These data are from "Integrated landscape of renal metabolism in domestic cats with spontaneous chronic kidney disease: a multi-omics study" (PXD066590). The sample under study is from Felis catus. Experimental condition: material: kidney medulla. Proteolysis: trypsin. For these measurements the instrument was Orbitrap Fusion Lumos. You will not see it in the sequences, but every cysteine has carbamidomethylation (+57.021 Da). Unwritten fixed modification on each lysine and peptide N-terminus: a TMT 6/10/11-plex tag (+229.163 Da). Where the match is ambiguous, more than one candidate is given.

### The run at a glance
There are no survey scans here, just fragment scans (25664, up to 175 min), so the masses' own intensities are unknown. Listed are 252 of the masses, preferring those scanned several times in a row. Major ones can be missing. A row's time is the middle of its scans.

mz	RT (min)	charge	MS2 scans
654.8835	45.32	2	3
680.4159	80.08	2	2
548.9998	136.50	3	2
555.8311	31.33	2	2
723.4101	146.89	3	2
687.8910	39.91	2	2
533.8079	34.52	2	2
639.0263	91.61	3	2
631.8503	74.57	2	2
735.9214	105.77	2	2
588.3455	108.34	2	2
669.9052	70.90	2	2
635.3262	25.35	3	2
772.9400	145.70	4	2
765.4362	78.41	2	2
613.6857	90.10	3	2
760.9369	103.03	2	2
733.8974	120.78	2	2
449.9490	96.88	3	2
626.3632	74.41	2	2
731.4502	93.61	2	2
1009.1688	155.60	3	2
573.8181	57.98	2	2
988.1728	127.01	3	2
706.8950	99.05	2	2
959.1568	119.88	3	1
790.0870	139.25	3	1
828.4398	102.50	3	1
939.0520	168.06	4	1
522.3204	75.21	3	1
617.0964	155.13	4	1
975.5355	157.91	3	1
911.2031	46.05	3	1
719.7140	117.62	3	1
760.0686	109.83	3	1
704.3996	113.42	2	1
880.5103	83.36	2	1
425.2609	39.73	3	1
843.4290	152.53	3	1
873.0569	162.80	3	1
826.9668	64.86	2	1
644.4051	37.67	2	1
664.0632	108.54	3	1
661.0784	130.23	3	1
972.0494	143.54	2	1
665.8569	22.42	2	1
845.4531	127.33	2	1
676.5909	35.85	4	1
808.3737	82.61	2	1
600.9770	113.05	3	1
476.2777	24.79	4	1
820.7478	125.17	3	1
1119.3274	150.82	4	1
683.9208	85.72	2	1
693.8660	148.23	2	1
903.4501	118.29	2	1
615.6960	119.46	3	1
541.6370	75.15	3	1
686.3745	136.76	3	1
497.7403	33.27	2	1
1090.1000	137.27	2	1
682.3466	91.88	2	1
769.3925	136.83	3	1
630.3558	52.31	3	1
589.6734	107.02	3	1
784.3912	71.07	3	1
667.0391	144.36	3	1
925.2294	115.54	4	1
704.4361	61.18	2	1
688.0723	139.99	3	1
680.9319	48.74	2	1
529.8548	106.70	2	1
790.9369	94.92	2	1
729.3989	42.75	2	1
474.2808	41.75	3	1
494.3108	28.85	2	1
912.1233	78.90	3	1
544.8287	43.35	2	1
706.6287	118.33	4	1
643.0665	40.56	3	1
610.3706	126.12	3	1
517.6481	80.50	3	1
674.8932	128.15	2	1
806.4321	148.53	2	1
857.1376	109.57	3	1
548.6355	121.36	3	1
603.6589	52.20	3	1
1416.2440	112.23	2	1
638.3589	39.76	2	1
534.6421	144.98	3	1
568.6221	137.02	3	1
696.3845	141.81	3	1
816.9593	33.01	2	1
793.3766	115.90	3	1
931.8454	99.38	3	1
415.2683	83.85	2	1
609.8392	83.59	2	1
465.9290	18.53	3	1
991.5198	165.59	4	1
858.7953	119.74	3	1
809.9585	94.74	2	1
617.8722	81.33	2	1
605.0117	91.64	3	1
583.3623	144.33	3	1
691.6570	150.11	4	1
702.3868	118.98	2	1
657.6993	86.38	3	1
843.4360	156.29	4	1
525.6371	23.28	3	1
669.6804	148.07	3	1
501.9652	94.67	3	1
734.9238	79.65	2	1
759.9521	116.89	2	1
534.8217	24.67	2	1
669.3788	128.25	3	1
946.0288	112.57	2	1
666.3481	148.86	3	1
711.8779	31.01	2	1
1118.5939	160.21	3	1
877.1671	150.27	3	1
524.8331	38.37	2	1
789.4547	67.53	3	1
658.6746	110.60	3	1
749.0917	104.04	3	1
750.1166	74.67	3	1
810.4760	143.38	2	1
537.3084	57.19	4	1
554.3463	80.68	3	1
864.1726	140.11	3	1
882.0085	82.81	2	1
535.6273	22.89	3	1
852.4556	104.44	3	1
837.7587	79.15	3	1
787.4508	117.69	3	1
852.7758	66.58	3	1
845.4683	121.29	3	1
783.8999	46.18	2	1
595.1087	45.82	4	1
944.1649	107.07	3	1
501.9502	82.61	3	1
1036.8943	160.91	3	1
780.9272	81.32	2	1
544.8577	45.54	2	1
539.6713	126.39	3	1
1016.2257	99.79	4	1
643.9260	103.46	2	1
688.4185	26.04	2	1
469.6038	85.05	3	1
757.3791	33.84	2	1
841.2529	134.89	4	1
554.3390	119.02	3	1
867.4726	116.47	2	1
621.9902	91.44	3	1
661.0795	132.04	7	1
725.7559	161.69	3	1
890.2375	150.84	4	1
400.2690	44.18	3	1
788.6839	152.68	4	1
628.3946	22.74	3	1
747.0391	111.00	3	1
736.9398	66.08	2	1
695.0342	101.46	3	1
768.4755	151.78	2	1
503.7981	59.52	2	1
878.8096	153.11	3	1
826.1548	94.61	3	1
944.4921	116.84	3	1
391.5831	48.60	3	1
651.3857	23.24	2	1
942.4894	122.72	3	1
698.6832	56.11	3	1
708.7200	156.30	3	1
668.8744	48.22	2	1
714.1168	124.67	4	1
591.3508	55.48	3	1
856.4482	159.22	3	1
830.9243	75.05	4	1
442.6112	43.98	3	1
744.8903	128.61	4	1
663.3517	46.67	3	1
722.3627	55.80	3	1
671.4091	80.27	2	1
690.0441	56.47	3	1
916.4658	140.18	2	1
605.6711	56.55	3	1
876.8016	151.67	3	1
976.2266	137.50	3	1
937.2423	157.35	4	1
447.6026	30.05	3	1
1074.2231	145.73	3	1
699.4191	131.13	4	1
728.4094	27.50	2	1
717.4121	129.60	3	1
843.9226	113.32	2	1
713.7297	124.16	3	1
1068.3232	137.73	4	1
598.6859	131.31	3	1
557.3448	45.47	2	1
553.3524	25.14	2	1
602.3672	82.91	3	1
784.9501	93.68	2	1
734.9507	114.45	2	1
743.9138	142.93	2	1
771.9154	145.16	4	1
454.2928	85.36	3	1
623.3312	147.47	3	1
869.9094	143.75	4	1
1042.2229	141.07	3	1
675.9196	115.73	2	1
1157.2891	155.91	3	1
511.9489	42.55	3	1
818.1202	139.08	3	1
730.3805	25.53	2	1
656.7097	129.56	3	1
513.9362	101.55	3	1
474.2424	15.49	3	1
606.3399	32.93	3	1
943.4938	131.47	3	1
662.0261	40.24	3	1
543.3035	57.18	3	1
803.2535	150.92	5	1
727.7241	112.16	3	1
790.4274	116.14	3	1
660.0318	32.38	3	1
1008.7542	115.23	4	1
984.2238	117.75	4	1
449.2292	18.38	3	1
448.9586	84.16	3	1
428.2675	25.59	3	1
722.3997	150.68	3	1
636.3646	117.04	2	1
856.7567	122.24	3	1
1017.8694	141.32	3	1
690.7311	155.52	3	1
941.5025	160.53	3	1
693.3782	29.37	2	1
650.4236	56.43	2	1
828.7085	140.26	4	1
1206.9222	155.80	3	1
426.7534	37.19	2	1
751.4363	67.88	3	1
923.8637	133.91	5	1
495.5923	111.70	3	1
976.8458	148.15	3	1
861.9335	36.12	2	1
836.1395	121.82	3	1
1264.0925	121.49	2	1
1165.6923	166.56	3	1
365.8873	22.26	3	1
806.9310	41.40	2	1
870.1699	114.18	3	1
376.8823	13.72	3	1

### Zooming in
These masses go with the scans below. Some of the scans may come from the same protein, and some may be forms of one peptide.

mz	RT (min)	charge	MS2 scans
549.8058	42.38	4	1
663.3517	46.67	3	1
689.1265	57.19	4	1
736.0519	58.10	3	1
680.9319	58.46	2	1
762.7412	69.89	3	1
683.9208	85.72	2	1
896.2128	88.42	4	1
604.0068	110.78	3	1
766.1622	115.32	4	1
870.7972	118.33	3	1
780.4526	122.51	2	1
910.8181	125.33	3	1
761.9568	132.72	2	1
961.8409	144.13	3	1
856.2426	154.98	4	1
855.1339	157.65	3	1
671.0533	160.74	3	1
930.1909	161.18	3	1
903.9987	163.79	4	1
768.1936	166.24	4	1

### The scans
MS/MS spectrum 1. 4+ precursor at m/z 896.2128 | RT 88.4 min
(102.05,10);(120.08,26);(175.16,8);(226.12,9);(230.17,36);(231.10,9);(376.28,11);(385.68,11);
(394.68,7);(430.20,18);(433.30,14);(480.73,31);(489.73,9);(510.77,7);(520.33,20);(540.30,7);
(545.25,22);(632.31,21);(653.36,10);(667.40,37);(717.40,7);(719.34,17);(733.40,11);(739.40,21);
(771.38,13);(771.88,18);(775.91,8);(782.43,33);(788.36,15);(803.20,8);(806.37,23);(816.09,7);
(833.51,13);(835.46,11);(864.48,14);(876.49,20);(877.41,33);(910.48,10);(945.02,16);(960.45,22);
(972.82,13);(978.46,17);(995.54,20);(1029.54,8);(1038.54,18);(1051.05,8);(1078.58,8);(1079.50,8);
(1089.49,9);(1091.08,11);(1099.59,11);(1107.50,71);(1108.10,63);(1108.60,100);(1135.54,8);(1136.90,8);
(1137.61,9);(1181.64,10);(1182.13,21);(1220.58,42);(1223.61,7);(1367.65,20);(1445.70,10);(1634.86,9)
Best candidate: TEGDSSATELFPQTHKEQVQQDFSGK (0.99)
Fragment matches:
102.05	E immonium
120.08	F immonium
226.12	internal-PQ
230.17	whole tag
231.10	internal-TE
376.28	y1
433.30	y2
510.77	y7-H2O++
520.33	y3
632.31	b4
667.40	y4
719.34	b5
782.43	y5
788.36	b6-H2O
806.37	b6
876.49	y11++
877.41	b7
910.48	y6
945.02	y12++
960.45	b8-H2O
978.46	b8
995.54	y13++
1038.54	y7
1051.05	y14-NH3++
1089.49	b9-H2O
1099.59	y15-NH3++
1107.50	b9
1108.10	y15++
1108.60	y15++ iso1
1137.61	y8
1181.64	y16++
1182.13	y16++ iso1
1220.58	b10
1367.65	b11

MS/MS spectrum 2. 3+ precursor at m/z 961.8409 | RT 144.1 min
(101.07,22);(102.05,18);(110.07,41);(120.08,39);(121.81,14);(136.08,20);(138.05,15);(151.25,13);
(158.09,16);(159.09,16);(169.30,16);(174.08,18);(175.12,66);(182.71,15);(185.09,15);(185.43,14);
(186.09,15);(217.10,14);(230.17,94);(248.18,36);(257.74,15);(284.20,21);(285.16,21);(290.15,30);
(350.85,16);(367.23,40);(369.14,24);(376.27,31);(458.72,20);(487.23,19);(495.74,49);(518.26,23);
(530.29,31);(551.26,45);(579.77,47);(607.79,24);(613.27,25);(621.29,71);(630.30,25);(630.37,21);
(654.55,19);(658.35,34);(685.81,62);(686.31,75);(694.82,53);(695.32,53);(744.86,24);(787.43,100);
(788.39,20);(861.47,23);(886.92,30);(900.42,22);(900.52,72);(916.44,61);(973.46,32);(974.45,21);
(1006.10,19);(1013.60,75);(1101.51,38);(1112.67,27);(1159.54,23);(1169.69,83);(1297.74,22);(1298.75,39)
Best candidate: HYQEEGQGTEVVQGVLLGLVVEDR (0.99)
Fragment matches:
101.07	Q immonium
102.05	E immonium
110.07	H immonium
136.08	Y immonium
158.09	y1-NH3
175.12	y1
186.09	internal-GQ
230.17	whole tag
284.20	internal-LLG
285.16	internal-VQG
290.15	y2
367.23	b1
458.72	b5++
487.23	b6++
518.26	y4
530.29	b2
551.26	b7++
579.77	b8++
621.29	b9-H2O++
630.30	b9++
658.35	b3
685.81	b10-H2O++
686.31	b10-NH3++
694.82	b10++
695.32	b10++ iso1
787.43	y7
900.52	y8
916.44	b5
973.46	b6
1013.60	y9
1101.51	b7
1112.67	y10
1169.69	y11
1297.74	y12

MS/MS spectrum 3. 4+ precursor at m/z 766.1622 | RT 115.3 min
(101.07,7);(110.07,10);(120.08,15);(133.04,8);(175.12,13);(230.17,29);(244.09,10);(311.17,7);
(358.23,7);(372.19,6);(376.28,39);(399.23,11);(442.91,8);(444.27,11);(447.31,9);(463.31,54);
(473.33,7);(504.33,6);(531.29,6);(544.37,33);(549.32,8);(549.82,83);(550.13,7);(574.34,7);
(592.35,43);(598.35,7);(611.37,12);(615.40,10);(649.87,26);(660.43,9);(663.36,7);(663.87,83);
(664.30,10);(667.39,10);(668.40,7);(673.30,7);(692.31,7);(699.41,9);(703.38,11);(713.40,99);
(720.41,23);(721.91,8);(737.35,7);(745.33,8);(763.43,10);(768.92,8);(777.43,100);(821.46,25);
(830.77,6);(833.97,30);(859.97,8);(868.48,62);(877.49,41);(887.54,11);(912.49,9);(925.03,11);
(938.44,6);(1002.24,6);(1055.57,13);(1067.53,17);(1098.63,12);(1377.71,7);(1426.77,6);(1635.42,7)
Best candidate: GNKEPNPMVQLSIQDMTQESK (0.99)
Fragment matches:
101.07	Q immonium
230.17	whole tag
244.09	internal-QD
376.28	y1
444.27	b4++
463.31	y2
549.82	b6++
574.34	y3-H2O
592.35	y3
598.35	b7++
663.87	b8++
703.38	y4-NH3
713.40	b9++
720.41	y4
768.92	b10-NH3++
777.43	b10++
821.46	y5
833.97	b11++
868.48	b12-H2O++
877.49	b12++
887.54	b4
925.03	b13-H2O++
1055.57	b15++
1067.53	y7
1098.63	b6

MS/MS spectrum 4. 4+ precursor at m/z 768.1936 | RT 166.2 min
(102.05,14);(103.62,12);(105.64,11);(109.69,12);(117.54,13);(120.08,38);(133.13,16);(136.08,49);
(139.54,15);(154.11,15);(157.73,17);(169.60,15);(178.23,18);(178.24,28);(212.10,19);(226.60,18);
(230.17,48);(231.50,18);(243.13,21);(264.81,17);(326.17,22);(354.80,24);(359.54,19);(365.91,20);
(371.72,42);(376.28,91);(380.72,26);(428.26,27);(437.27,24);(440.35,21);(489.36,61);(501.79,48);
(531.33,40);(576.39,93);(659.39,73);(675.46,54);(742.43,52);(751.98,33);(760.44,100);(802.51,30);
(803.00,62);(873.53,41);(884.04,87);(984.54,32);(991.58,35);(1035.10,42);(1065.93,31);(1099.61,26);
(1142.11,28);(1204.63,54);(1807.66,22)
Best candidate: STLQTLESDVYTEVKELVSLK (0.99)
Fragment matches:
102.05	E immonium
136.08	Y immonium
230.17	whole tag
243.13	internal-LE
376.28	y1
489.36	y2
531.33	b3
576.39	y3
659.39	b4
675.46	y4
742.43	b5-H2O
751.98	y9++
760.44	b5
802.51	y10++
873.53	b6
884.04	y11++
1204.63	b9

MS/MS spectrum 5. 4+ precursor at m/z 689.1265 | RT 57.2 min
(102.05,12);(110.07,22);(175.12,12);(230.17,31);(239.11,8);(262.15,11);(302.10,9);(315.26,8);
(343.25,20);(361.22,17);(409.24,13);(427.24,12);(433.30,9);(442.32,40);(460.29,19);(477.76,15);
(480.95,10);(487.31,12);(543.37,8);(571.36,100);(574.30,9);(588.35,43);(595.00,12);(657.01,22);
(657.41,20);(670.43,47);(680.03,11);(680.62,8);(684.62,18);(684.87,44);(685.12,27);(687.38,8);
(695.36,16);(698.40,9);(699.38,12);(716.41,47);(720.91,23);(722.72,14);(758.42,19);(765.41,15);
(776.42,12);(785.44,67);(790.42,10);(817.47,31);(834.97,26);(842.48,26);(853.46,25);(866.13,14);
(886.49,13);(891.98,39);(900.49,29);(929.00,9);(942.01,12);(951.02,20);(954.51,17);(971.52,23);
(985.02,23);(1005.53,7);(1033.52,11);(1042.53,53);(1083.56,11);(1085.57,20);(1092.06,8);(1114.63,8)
Best candidate: LVEVN(+0.98)GENVEKETHQQVVSR (0.98)
Fragment matches:
102.05	E immonium
110.07	H immonium
175.12	y1
230.17	whole tag
239.11	internal-TH
262.15	y2
302.10	internal-N(+0.98)GE
315.26	a1
343.25	b1
361.22	y3
427.24	y7++
442.32	b2
460.29	y4
477.76	y8++
480.95	y10+++
487.31	internal-EK
543.37	a3
571.36	b3
588.35	y5
595.00	y13+++
657.01	y15+++
670.43	b4
680.03	b14+++
684.62	precursor-H2O++++
684.87	precursor-NH3++++
685.12	precursor-NH3++++ iso1
695.36	y16+++
698.40	y6-H2O
699.38	y6-NH3
716.41	y6
720.91	y10++
722.72	b15+++
765.41	b16+++
776.42	y11-H2O++
834.97	y12++
842.48	b6
853.46	y7
891.98	y13++
900.49	b12++
942.01	b13-H2O++
951.02	b13++
954.51	y8
971.52	b7
985.02	y15++
1033.52	y16-H2O++
1042.53	y16++
1083.56	y9
1085.57	b8
1092.06	y17++

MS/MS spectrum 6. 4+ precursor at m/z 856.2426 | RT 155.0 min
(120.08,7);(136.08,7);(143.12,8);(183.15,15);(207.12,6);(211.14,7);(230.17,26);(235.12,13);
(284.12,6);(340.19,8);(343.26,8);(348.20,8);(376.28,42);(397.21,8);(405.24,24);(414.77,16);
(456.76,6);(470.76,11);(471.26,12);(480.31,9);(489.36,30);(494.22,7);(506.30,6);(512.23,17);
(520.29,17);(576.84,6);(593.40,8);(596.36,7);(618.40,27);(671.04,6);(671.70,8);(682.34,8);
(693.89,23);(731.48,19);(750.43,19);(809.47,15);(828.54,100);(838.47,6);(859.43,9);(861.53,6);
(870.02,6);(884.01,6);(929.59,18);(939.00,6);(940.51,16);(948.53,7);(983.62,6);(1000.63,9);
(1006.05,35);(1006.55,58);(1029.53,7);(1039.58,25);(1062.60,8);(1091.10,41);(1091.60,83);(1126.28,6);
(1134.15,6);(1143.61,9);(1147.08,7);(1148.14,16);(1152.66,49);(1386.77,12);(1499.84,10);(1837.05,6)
Best candidate: LHITDMVLPHLPGLEDLGIQATPLELK (0.99)
Fragment matches:
183.15	internal-LP-CO
207.12	internal-PH-CO
211.14	internal-LP
230.17	whole tag
235.12	internal-PH
340.19	internal-PLE
343.26	b1
348.20	internal-LPH
376.28	y1
397.21	internal-PGLE
405.24	b5++
414.77	y5++
470.76	b6++
471.26	b6++ iso1
480.31	b2
489.36	y2
512.23	internal-PGLED
520.29	b7++
576.84	b8++
593.40	b3
618.40	y3
671.04	b16+++
693.89	b10++
731.48	y4
750.43	b11++
809.47	b5
828.54	y5
884.01	b14++
929.59	y6
940.51	b6
948.53	b15++
1000.63	y7
1006.05	b16++
1006.55	b16++ iso1
1039.58	b7
1062.60	b17++
1091.10	b18++
1091.60	b18++ iso1
1152.66	b8
1386.77	b10

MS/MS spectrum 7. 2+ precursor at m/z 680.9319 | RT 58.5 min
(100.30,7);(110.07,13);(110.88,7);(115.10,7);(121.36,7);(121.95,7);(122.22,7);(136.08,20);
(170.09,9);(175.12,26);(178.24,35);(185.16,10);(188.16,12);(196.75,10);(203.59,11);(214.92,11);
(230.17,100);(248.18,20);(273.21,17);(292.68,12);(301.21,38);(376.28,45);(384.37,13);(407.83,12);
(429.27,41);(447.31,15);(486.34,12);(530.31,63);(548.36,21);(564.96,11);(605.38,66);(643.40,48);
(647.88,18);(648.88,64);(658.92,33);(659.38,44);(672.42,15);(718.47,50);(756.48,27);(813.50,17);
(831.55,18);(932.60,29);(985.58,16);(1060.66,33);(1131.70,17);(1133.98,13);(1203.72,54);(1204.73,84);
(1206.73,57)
Best candidate: AQTLLGTAK (0.99)
Fragment matches:
230.17	whole tag
273.21	a1
301.21	b1
376.28	y1
429.27	b2
447.31	y2
530.31	b3
548.36	y3
605.38	y4
643.40	b4
672.42	precursor-NH3++
718.47	y5
756.48	b5
813.50	b6
831.55	y6
932.60	y7
985.58	b8
1060.66	y8

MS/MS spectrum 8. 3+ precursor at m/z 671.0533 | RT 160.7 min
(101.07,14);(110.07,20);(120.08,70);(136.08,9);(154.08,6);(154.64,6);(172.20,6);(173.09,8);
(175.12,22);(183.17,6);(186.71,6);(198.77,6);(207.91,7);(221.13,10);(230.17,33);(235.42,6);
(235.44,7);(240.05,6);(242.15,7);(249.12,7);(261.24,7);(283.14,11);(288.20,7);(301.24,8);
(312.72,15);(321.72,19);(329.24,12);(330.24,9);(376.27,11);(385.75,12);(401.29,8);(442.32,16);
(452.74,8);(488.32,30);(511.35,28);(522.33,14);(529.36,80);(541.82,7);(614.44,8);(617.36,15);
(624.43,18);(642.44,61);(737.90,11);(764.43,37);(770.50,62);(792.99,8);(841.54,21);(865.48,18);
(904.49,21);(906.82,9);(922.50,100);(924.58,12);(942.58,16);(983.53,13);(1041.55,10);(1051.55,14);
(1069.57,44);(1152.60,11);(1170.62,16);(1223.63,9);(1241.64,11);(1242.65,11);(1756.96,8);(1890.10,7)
Best candidate: VLSLQATFGTFESILR (0.99)
Fragment matches:
101.07	Q immonium
120.08	F immonium
173.09	internal-AT
175.12	y1
221.13	internal-TF-CO
230.17	whole tag
242.15	internal-LQ
249.12	internal-TF
288.20	y2
301.24	a1
329.24	b1
401.29	y3
442.32	b2
452.74	y8-H2O++
488.32	y4
511.35	b3-H2O
529.36	b3
614.44	a4
617.36	y5
624.43	b4-H2O
642.44	b4
764.43	y6
770.50	b5
841.54	b6
865.48	y7
904.49	y8-H2O
922.50	y8
924.58	b7-H2O
942.58	b7
1051.55	y9-H2O
1069.57	y9
1152.60	y10-H2O
1170.62	y10
1223.63	y11-H2O
1241.64	y11
1242.65	y11 iso1

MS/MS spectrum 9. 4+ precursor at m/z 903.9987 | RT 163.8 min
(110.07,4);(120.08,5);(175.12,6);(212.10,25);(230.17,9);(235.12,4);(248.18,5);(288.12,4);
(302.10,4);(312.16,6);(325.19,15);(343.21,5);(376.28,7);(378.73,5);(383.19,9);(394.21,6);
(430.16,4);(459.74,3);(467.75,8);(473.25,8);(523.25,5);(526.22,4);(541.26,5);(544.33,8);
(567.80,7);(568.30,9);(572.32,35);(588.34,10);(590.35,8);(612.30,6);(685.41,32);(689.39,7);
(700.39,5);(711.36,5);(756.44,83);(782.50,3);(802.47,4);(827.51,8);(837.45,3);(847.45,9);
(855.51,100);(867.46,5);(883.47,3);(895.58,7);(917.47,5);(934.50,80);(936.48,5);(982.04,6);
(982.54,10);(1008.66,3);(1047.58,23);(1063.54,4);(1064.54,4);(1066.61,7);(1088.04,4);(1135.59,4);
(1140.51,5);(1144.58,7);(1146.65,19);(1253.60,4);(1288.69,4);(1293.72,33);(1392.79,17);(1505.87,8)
Best candidate: ENVIAVPNLSEAVQDADLLVFVIPHQFIHR (0.98)
Fragment matches:
110.07	H immonium
120.08	F immonium
175.12	y1
212.10	internal-PN
230.17	whole tag
235.12	internal-PH
288.12	internal-SEA
302.10	internal-DAD
325.19	internal-PNL
430.16	internal-QDAD
467.75	y7++
473.25	b2
541.26	internal-PNLSE
544.33	a3
572.32	b3
612.30	internal-PNLSEA
685.41	b4
700.39	y5
756.44	b5
827.51	a6
837.45	y6
855.51	b6
917.47	y7-NH3
934.50	y7
1047.58	y8
1066.61	b8
1146.65	y9
1293.72	y10
1392.79	y11
1505.87	y12

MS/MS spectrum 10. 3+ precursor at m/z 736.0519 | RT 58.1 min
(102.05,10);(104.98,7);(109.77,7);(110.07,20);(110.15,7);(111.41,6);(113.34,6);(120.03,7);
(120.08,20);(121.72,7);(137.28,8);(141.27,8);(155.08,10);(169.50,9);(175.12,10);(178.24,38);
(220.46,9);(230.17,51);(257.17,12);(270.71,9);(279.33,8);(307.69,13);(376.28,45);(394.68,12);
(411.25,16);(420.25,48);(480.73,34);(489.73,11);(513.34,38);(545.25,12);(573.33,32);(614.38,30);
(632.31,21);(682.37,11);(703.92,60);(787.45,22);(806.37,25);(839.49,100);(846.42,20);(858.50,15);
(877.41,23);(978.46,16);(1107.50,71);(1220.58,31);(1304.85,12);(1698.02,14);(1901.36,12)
Relative to scan 1, this peptide measures about 1375.69 Da lighter. The peaks in common include that scan's b4, b6, b7, b8, b9, b10 and y1. Shifted by that mass, divided by the ion's charge: that scan's y12++ to 257.17 (y2++ here), y13++ to 307.69 (y3++ here), y15++ to 420.25 (y5++ here).
Best candidate: TEGDSSATELFPQTHK (0.99)
Fragment matches:
102.05	E immonium
110.07	H immonium
120.08	F immonium
230.17	whole tag
257.17	y2++
307.69	y3++
376.28	y1
411.25	y5-H2O++
420.25	y5++
513.34	y2
614.38	y3
632.31	b4
806.37	b6
839.49	y5
877.41	b7
978.46	b8
1107.50	b9
1220.58	b10

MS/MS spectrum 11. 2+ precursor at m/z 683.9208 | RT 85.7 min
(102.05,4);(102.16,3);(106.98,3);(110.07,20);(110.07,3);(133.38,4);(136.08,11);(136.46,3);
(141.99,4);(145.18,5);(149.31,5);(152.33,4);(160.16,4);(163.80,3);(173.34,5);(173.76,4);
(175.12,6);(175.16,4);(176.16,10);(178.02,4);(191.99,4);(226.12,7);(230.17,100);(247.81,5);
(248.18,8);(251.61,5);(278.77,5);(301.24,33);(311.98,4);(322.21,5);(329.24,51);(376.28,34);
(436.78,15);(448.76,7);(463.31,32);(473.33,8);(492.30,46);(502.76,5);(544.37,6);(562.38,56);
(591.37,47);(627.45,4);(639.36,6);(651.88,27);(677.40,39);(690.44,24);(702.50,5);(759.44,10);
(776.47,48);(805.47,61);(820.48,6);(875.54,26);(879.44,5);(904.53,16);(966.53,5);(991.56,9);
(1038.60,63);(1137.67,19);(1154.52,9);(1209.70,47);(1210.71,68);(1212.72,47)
Best candidate: VYVVDVSK (0.99)
Fragment matches:
136.08	Y immonium
230.17	whole tag
301.24	a1
329.24	b1
376.28	y1
463.31	y2
492.30	b2
544.37	y3-H2O
562.38	y3
591.37	b3
677.40	y4
690.44	b4
759.44	y5-NH3
776.47	y5
805.47	b5
875.54	y6
904.53	b6
991.56	b7
1038.60	y7

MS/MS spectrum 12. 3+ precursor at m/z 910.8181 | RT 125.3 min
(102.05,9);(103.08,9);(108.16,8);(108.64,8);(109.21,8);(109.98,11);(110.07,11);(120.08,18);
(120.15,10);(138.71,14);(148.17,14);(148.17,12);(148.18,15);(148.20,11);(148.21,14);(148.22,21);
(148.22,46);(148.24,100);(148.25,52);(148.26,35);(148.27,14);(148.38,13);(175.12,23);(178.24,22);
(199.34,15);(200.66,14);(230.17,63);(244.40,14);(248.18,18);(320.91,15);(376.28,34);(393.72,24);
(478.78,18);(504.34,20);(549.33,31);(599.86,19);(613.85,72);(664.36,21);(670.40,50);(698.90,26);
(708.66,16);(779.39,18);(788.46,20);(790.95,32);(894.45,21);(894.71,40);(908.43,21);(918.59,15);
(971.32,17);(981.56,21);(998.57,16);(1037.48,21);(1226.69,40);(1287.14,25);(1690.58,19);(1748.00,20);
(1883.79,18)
Best candidate: LGRDDVLVELGPSIEEDCQK (0.99)
Fragment matches:
102.05	E immonium
230.17	whole tag
376.28	y1
393.72	b5++
504.34	y2
549.33	b8++
613.85	b9++
664.36	y3
670.40	b10++
698.90	b11++
779.39	y4
790.95	b13++
908.43	y5
981.56	b7-NH3
1037.48	y6
1226.69	b9

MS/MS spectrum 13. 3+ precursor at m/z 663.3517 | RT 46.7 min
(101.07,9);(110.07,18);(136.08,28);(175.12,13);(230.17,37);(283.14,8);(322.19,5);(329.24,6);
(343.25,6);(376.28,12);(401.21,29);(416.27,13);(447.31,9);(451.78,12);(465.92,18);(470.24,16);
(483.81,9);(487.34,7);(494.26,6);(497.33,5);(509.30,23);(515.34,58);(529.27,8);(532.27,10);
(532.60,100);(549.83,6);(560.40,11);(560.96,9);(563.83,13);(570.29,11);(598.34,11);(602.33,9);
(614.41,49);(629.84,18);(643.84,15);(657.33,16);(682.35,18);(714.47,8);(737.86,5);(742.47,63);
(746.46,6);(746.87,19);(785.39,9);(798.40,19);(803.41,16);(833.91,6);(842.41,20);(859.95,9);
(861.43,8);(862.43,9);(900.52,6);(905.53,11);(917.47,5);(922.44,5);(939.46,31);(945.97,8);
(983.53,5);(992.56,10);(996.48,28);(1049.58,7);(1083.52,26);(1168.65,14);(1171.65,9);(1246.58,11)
Best candidate: VSVVQYSGPGQQQPER (0.99)
Fragment matches:
101.07	Q immonium
136.08	Y immonium
175.12	y1
230.17	whole tag
283.14	internal-PGQ
329.24	b1
401.21	y3
416.27	b2
470.24	y8++
487.34	a3
497.33	b3-H2O
515.34	b3
529.27	y4
614.41	b4
657.33	y5
714.47	a5
742.47	b5
785.39	y6
842.41	y7
905.53	b6
922.44	y8-NH3
939.46	y8
992.56	b7
996.48	y9
1049.58	b8
1083.52	y10
1246.58	y11

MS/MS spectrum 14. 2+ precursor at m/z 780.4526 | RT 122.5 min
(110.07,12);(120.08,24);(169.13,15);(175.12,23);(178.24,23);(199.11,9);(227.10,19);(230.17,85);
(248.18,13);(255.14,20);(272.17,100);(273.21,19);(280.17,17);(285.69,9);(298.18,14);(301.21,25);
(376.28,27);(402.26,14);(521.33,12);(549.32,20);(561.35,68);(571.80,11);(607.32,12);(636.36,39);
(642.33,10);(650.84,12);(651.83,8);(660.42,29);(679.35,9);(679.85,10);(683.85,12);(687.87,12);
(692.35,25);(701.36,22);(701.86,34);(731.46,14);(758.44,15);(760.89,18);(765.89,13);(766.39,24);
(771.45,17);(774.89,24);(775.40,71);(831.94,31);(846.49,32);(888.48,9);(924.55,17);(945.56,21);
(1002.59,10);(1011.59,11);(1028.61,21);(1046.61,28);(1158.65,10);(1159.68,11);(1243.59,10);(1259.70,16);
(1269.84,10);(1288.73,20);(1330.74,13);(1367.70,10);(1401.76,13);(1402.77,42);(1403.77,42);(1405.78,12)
Best candidate: ATFSPIVTLEPR (0.99)
Fragment matches:
120.08	F immonium
175.12	y1
230.17	whole tag
255.14	y2-NH3
272.17	y2
273.21	a1
280.17	internal-SPI-H2O
298.18	internal-SPI
301.21	b1
402.26	b2
521.33	a3
549.32	b3
636.36	b4
771.45	precursor-H2O++
846.49	b6
924.55	y8
945.56	b7
1011.59	y9
1046.61	b8
1158.65	y10
1259.70	y11
1288.73	b10

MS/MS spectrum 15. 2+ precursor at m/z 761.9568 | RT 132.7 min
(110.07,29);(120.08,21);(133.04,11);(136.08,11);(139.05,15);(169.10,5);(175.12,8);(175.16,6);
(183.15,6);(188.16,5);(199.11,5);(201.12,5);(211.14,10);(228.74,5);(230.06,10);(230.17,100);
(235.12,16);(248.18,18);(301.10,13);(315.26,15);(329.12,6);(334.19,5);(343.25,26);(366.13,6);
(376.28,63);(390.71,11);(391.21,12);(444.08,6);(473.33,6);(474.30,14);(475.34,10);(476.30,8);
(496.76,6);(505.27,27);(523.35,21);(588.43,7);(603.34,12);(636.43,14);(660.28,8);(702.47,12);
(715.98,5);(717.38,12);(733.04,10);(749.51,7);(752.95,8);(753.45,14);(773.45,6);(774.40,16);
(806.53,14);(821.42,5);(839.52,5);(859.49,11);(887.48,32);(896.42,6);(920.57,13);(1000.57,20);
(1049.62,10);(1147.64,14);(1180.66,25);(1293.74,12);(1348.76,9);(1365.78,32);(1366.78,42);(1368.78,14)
Best candidate: IMENGLLFK (0.99)
Fragment matches:
120.08	F immonium
230.17	whole tag
315.26	a1
343.25	b1
376.28	y1
474.30	b2
523.35	y2
603.34	b3
636.43	y3
717.38	b4
749.51	y4
752.95	precursor-H2O++
753.45	precursor-NH3++
774.40	b5
806.53	y5
859.49	a6
887.48	b6
920.57	y6
1000.57	b7
1049.62	y7
1147.64	b8
1180.66	y8

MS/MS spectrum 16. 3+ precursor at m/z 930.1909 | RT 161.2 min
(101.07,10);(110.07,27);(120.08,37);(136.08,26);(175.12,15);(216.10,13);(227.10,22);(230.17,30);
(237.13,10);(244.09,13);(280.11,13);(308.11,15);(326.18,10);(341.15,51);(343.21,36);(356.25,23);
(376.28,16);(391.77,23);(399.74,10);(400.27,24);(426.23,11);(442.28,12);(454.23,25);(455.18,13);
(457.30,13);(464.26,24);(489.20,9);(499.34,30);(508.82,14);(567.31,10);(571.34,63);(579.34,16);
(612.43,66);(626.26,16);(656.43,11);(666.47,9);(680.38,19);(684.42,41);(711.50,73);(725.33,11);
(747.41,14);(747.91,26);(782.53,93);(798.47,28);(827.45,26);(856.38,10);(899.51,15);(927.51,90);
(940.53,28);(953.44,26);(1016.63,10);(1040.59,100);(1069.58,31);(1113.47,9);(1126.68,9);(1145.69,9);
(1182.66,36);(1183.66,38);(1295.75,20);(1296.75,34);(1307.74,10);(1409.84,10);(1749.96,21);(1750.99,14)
Best candidate: AVGNINELPENILLELFTHVPAR (0.99)
Fragment matches:
110.07	H immonium
120.08	F immonium
175.12	y1
216.10	internal-NE-CO
227.10	internal-PE
230.17	whole tag
237.13	internal-HV
244.09	internal-NE
326.18	y3-NH3
341.15	internal-PEN
343.21	y3
400.27	b2
442.28	y4
454.23	internal-NELP
457.30	b3
567.31	internal-PENIL
571.34	b4
579.34	y5
656.43	a5
680.38	y6
684.42	b5
798.47	b6
827.45	y7
899.51	a7
927.51	b7
940.53	y8
1040.59	b8
1069.58	y9
1182.66	y10
1183.66	y10 iso1
1295.75	y11

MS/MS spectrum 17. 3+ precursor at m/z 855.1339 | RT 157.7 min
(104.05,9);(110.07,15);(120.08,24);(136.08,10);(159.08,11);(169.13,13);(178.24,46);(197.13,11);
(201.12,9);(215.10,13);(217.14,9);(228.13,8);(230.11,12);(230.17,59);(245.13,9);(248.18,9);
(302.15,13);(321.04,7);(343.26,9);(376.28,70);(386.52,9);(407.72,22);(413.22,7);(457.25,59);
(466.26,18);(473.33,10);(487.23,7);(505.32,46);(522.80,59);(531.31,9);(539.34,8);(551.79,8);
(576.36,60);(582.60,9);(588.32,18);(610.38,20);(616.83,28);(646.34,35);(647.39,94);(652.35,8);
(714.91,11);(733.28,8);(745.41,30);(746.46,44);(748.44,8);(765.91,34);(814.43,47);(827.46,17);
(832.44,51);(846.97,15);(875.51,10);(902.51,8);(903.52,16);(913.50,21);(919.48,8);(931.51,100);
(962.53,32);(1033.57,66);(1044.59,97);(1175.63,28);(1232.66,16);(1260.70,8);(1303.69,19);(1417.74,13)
Best candidate: MGIDVSVLMGANIASEVAAEK (0.99)
Fragment matches:
104.05	M immonium
159.08	internal-AS
215.10	internal-DV
217.14	internal-LM-CO
228.13	internal-NI
230.17	whole tag
245.13	internal-LM
302.15	internal-LMG
376.28	y1
505.32	y2
531.31	b3
576.36	y3
646.34	b4
647.39	y4
745.41	b5
746.46	y5
814.43	b6-H2O
832.44	b6
875.51	y6
903.52	a7
913.50	b7-H2O
931.51	b7
962.53	y7
1033.57	y8
1044.59	b8
1175.63	b9
1232.66	b10
1260.70	y10
1303.69	b11
1417.74	b12

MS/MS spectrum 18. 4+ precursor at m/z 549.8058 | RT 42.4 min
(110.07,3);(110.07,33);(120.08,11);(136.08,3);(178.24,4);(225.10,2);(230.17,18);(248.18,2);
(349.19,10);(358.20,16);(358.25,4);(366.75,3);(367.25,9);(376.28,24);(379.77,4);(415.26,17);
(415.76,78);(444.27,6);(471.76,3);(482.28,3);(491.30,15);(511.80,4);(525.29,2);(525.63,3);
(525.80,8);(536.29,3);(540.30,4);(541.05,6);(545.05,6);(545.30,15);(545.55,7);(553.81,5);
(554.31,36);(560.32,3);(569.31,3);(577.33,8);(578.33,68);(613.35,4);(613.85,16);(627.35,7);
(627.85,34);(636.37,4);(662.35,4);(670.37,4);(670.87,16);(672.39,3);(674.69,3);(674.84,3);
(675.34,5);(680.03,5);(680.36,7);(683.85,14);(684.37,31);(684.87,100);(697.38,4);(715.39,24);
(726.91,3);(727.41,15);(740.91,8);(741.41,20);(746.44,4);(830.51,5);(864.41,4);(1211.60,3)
Best candidate: KGAN(+0.98)GYGFNLHSDK (0.99)
Fragment matches:
110.07	H immonium
120.08	F immonium
136.08	Y immonium
225.10	internal-HS
230.17	whole tag
349.19	y4-H2O++
358.20	y4++
358.25	b3++
376.28	y1
415.76	b4++
444.27	b5++
471.76	y6++
491.30	y2
525.80	b6++
536.29	y7-H2O++
540.30	b11+++
545.30	y7++
545.55	precursor-NH3++++
554.31	b7++
560.32	y3-H2O
569.31	b12+++
578.33	y3
627.85	b8++
674.84	y10-H2O++
675.34	y10-NH3++
683.85	y10++
684.87	b9++
697.38	y4-H2O
715.39	y4
741.41	b10++
830.51	b4

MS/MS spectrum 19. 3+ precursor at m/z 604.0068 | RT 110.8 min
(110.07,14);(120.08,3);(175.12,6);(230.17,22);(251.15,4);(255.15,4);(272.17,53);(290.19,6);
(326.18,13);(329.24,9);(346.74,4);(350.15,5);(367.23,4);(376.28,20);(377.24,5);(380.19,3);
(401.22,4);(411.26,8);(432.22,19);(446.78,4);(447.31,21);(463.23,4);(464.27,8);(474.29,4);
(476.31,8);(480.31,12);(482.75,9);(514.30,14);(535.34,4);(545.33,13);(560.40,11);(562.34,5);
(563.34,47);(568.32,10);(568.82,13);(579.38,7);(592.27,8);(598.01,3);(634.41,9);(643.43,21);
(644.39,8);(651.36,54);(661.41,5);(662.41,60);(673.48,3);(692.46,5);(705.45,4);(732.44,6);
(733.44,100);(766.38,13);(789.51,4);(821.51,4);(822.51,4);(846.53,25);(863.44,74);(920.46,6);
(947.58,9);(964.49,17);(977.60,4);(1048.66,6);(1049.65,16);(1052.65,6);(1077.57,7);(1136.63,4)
Best candidate: VFSVAITPDHLEPR (0.99)
Fragment matches:
110.07	H immonium
120.08	F immonium
175.12	y1
230.17	whole tag
251.15	internal-HL
255.15	y2-NH3
272.17	y2
326.18	y5++
329.24	b1
350.15	internal-PDH
380.19	internal-HLE
401.22	y3
432.22	y7++
463.23	internal-PDHL
476.31	b2
482.75	y8++
514.30	y4
535.34	a3
545.33	b3-H2O
563.34	b3
592.27	internal-PDHLE
598.01	precursor-H2O+++
634.41	a4
644.39	b4-H2O
651.36	y5
662.41	b4
705.45	a5
733.44	b5
766.38	y6
846.53	b6
863.44	y7
947.58	b7
964.49	y8
1077.57	y9
Apparently also in the isolation window: IHVLEAQDLIAK (3+), giving y1 376.28, y2 447.31, b2 480.31, y3 560.40, b3 579.38, y4 673.48, b4 692.46, b5 821.51

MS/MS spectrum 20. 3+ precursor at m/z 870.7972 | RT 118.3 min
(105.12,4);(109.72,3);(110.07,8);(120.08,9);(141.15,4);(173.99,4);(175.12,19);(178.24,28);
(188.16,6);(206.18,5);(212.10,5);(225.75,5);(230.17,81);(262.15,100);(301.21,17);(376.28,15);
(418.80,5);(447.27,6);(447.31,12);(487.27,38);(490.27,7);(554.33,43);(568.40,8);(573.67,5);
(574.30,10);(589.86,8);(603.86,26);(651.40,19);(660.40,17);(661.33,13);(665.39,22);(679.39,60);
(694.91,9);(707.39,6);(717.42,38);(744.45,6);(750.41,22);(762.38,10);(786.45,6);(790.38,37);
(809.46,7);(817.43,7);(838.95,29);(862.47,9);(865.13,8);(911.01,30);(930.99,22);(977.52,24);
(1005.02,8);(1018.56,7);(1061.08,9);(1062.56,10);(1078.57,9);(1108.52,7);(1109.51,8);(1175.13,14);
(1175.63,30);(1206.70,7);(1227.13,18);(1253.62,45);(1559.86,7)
Best candidate: AADSSEPLKPYQDFIIDSR (0.99)
Fragment matches:
120.08	F immonium
175.12	y1
230.17	whole tag
262.15	y2
301.21	b1
487.27	b3
490.27	y4
568.40	internal-PLK
574.30	b4
661.33	b5
679.39	b9++
750.41	y6
762.38	a6
790.38	b6
862.47	y12++
865.13	precursor-NH3+++
911.01	y13++
930.99	b13++
1062.56	y16++
1175.13	b17++
1175.63	b17++ iso1
1253.62	y10

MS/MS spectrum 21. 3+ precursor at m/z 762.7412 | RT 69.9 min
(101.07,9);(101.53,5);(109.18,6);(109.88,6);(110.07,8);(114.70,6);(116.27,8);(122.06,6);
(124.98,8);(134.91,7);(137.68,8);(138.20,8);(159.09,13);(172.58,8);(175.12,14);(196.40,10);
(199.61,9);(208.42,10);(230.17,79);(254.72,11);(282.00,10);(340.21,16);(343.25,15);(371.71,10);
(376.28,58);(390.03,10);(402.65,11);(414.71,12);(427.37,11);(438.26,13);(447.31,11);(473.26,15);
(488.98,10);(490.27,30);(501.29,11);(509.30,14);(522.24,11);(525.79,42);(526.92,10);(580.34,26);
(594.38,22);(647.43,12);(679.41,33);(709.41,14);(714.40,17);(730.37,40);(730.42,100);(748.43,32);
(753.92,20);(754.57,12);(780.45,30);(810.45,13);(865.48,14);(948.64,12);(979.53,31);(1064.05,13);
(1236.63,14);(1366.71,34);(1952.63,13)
Best candidate: AHAAVWNAQEAQADFAK (0.98)
Fragment matches:
101.07	Q immonium
110.07	H immonium
159.09	W immonium
230.17	whole tag
340.21	b5++
376.28	y1
438.26	b2
447.31	y2
490.27	b7++
509.30	b3
525.79	b8++
580.34	b4
594.38	y3
679.41	b5
709.41	y4
780.45	y5
865.48	b6
979.53	b7
1236.63	y9

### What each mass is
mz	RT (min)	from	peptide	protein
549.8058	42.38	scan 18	KGAN(+0.98)GYGFNLHSDK	SLC9A3R1
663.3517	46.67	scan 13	VSVVQYSGPGQQQPER	COL6A1
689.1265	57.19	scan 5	LVEVN(+0.98)GENVEKETHQQVVSR	SLC9A3R1
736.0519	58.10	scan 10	TEGDSSATELFPQTHK	ANK2
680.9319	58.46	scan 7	AQTLLGTAK	PYCR3
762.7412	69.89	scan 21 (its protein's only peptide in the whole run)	AHAAVWNAQEAQADFAK	AIP (rests on one peptide)
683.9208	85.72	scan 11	VYVVDVSK	NDUFA9
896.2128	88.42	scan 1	TEGDSSATELFPQTHKEQVQQDFSGK	ANK2
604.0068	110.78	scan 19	VFSVAITPDHLEPR	COL6A1
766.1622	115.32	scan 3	GNKEPNPMVQLSIQDMTQESK	ESYT1
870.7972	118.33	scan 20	AADSSEPLKPYQDFIIDSR	TRNT1
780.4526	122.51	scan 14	ATFSPIVTLEPR	ANK2
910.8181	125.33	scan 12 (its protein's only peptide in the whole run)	LGRDDVLVELGPSIEEDCQK	MYD88 (rests on one peptide)
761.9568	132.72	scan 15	IMENGLLFK	GPD1L
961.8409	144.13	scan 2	HYQEEGQGTEVVQGVLLGLVVEDR	EIF3H
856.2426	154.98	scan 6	LHITDMVLPHLPGLEDLGIQATPLELK	NDUFA9
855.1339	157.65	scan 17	MGIDVSVLMGANIASEVAAEK	GPD1L
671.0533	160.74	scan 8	VLSLQATFGTFESILR	CKAP4
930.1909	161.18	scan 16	AVGNINELPENILLELFTHVPAR	a variant or close relative of FBXO6
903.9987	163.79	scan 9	ENVIAVPNLSEAVQDADLLVFVIPHQFIHR	GPD1L
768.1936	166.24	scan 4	STLQTLESDVYTEVKELVSLK	CKAP4

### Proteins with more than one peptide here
- Scans 1, 10 and 14: 3 peptides of Ankyrin 2 (ANK2, A0ABI7YAW4). These scans cover residues 1195-1206 and 3710-3735 of its 4114 residues.
- Scans 4 and 8: 2 peptides of Cytoskeleton associated protein 4 (CKAP4, A0ABI7ZVG0). These scans cover residues 147-162 and 297-317 of its 586 residues.
- Scans 5 and 18: 2 peptides of Na(+)/H(+) exchange regulatory cofactor NHE-RF (SLC9A3R1, A0ABI8AF27). These scans cover residues 59-78 and 166-179 of its 366 residues.
- Scans 6 and 11: 2 peptides of NADH dehydrogenase [ubiquinone] 1 alpha subcomplex subunit 9, mitochondrial (NDUFA9, A0ABI7ZGA4). These scans cover residues 246-253 and 328-354 of its 383 residues.
- Scans 9, 15 and 17: 3 peptides of Glycerol-3-phosphate dehydrogenase [NAD(+)] (GPD1L, A0ABI7WYZ4). These scans cover residues 73-102, 142-162 and 172-180 of its 351 residues.
- Scans 13 and 19: 2 peptides of VWFA domain-containing protein (COL6A1, A0ABI8AFY4). These scans cover residues 186-199 and 872-887 of its 1027 residues.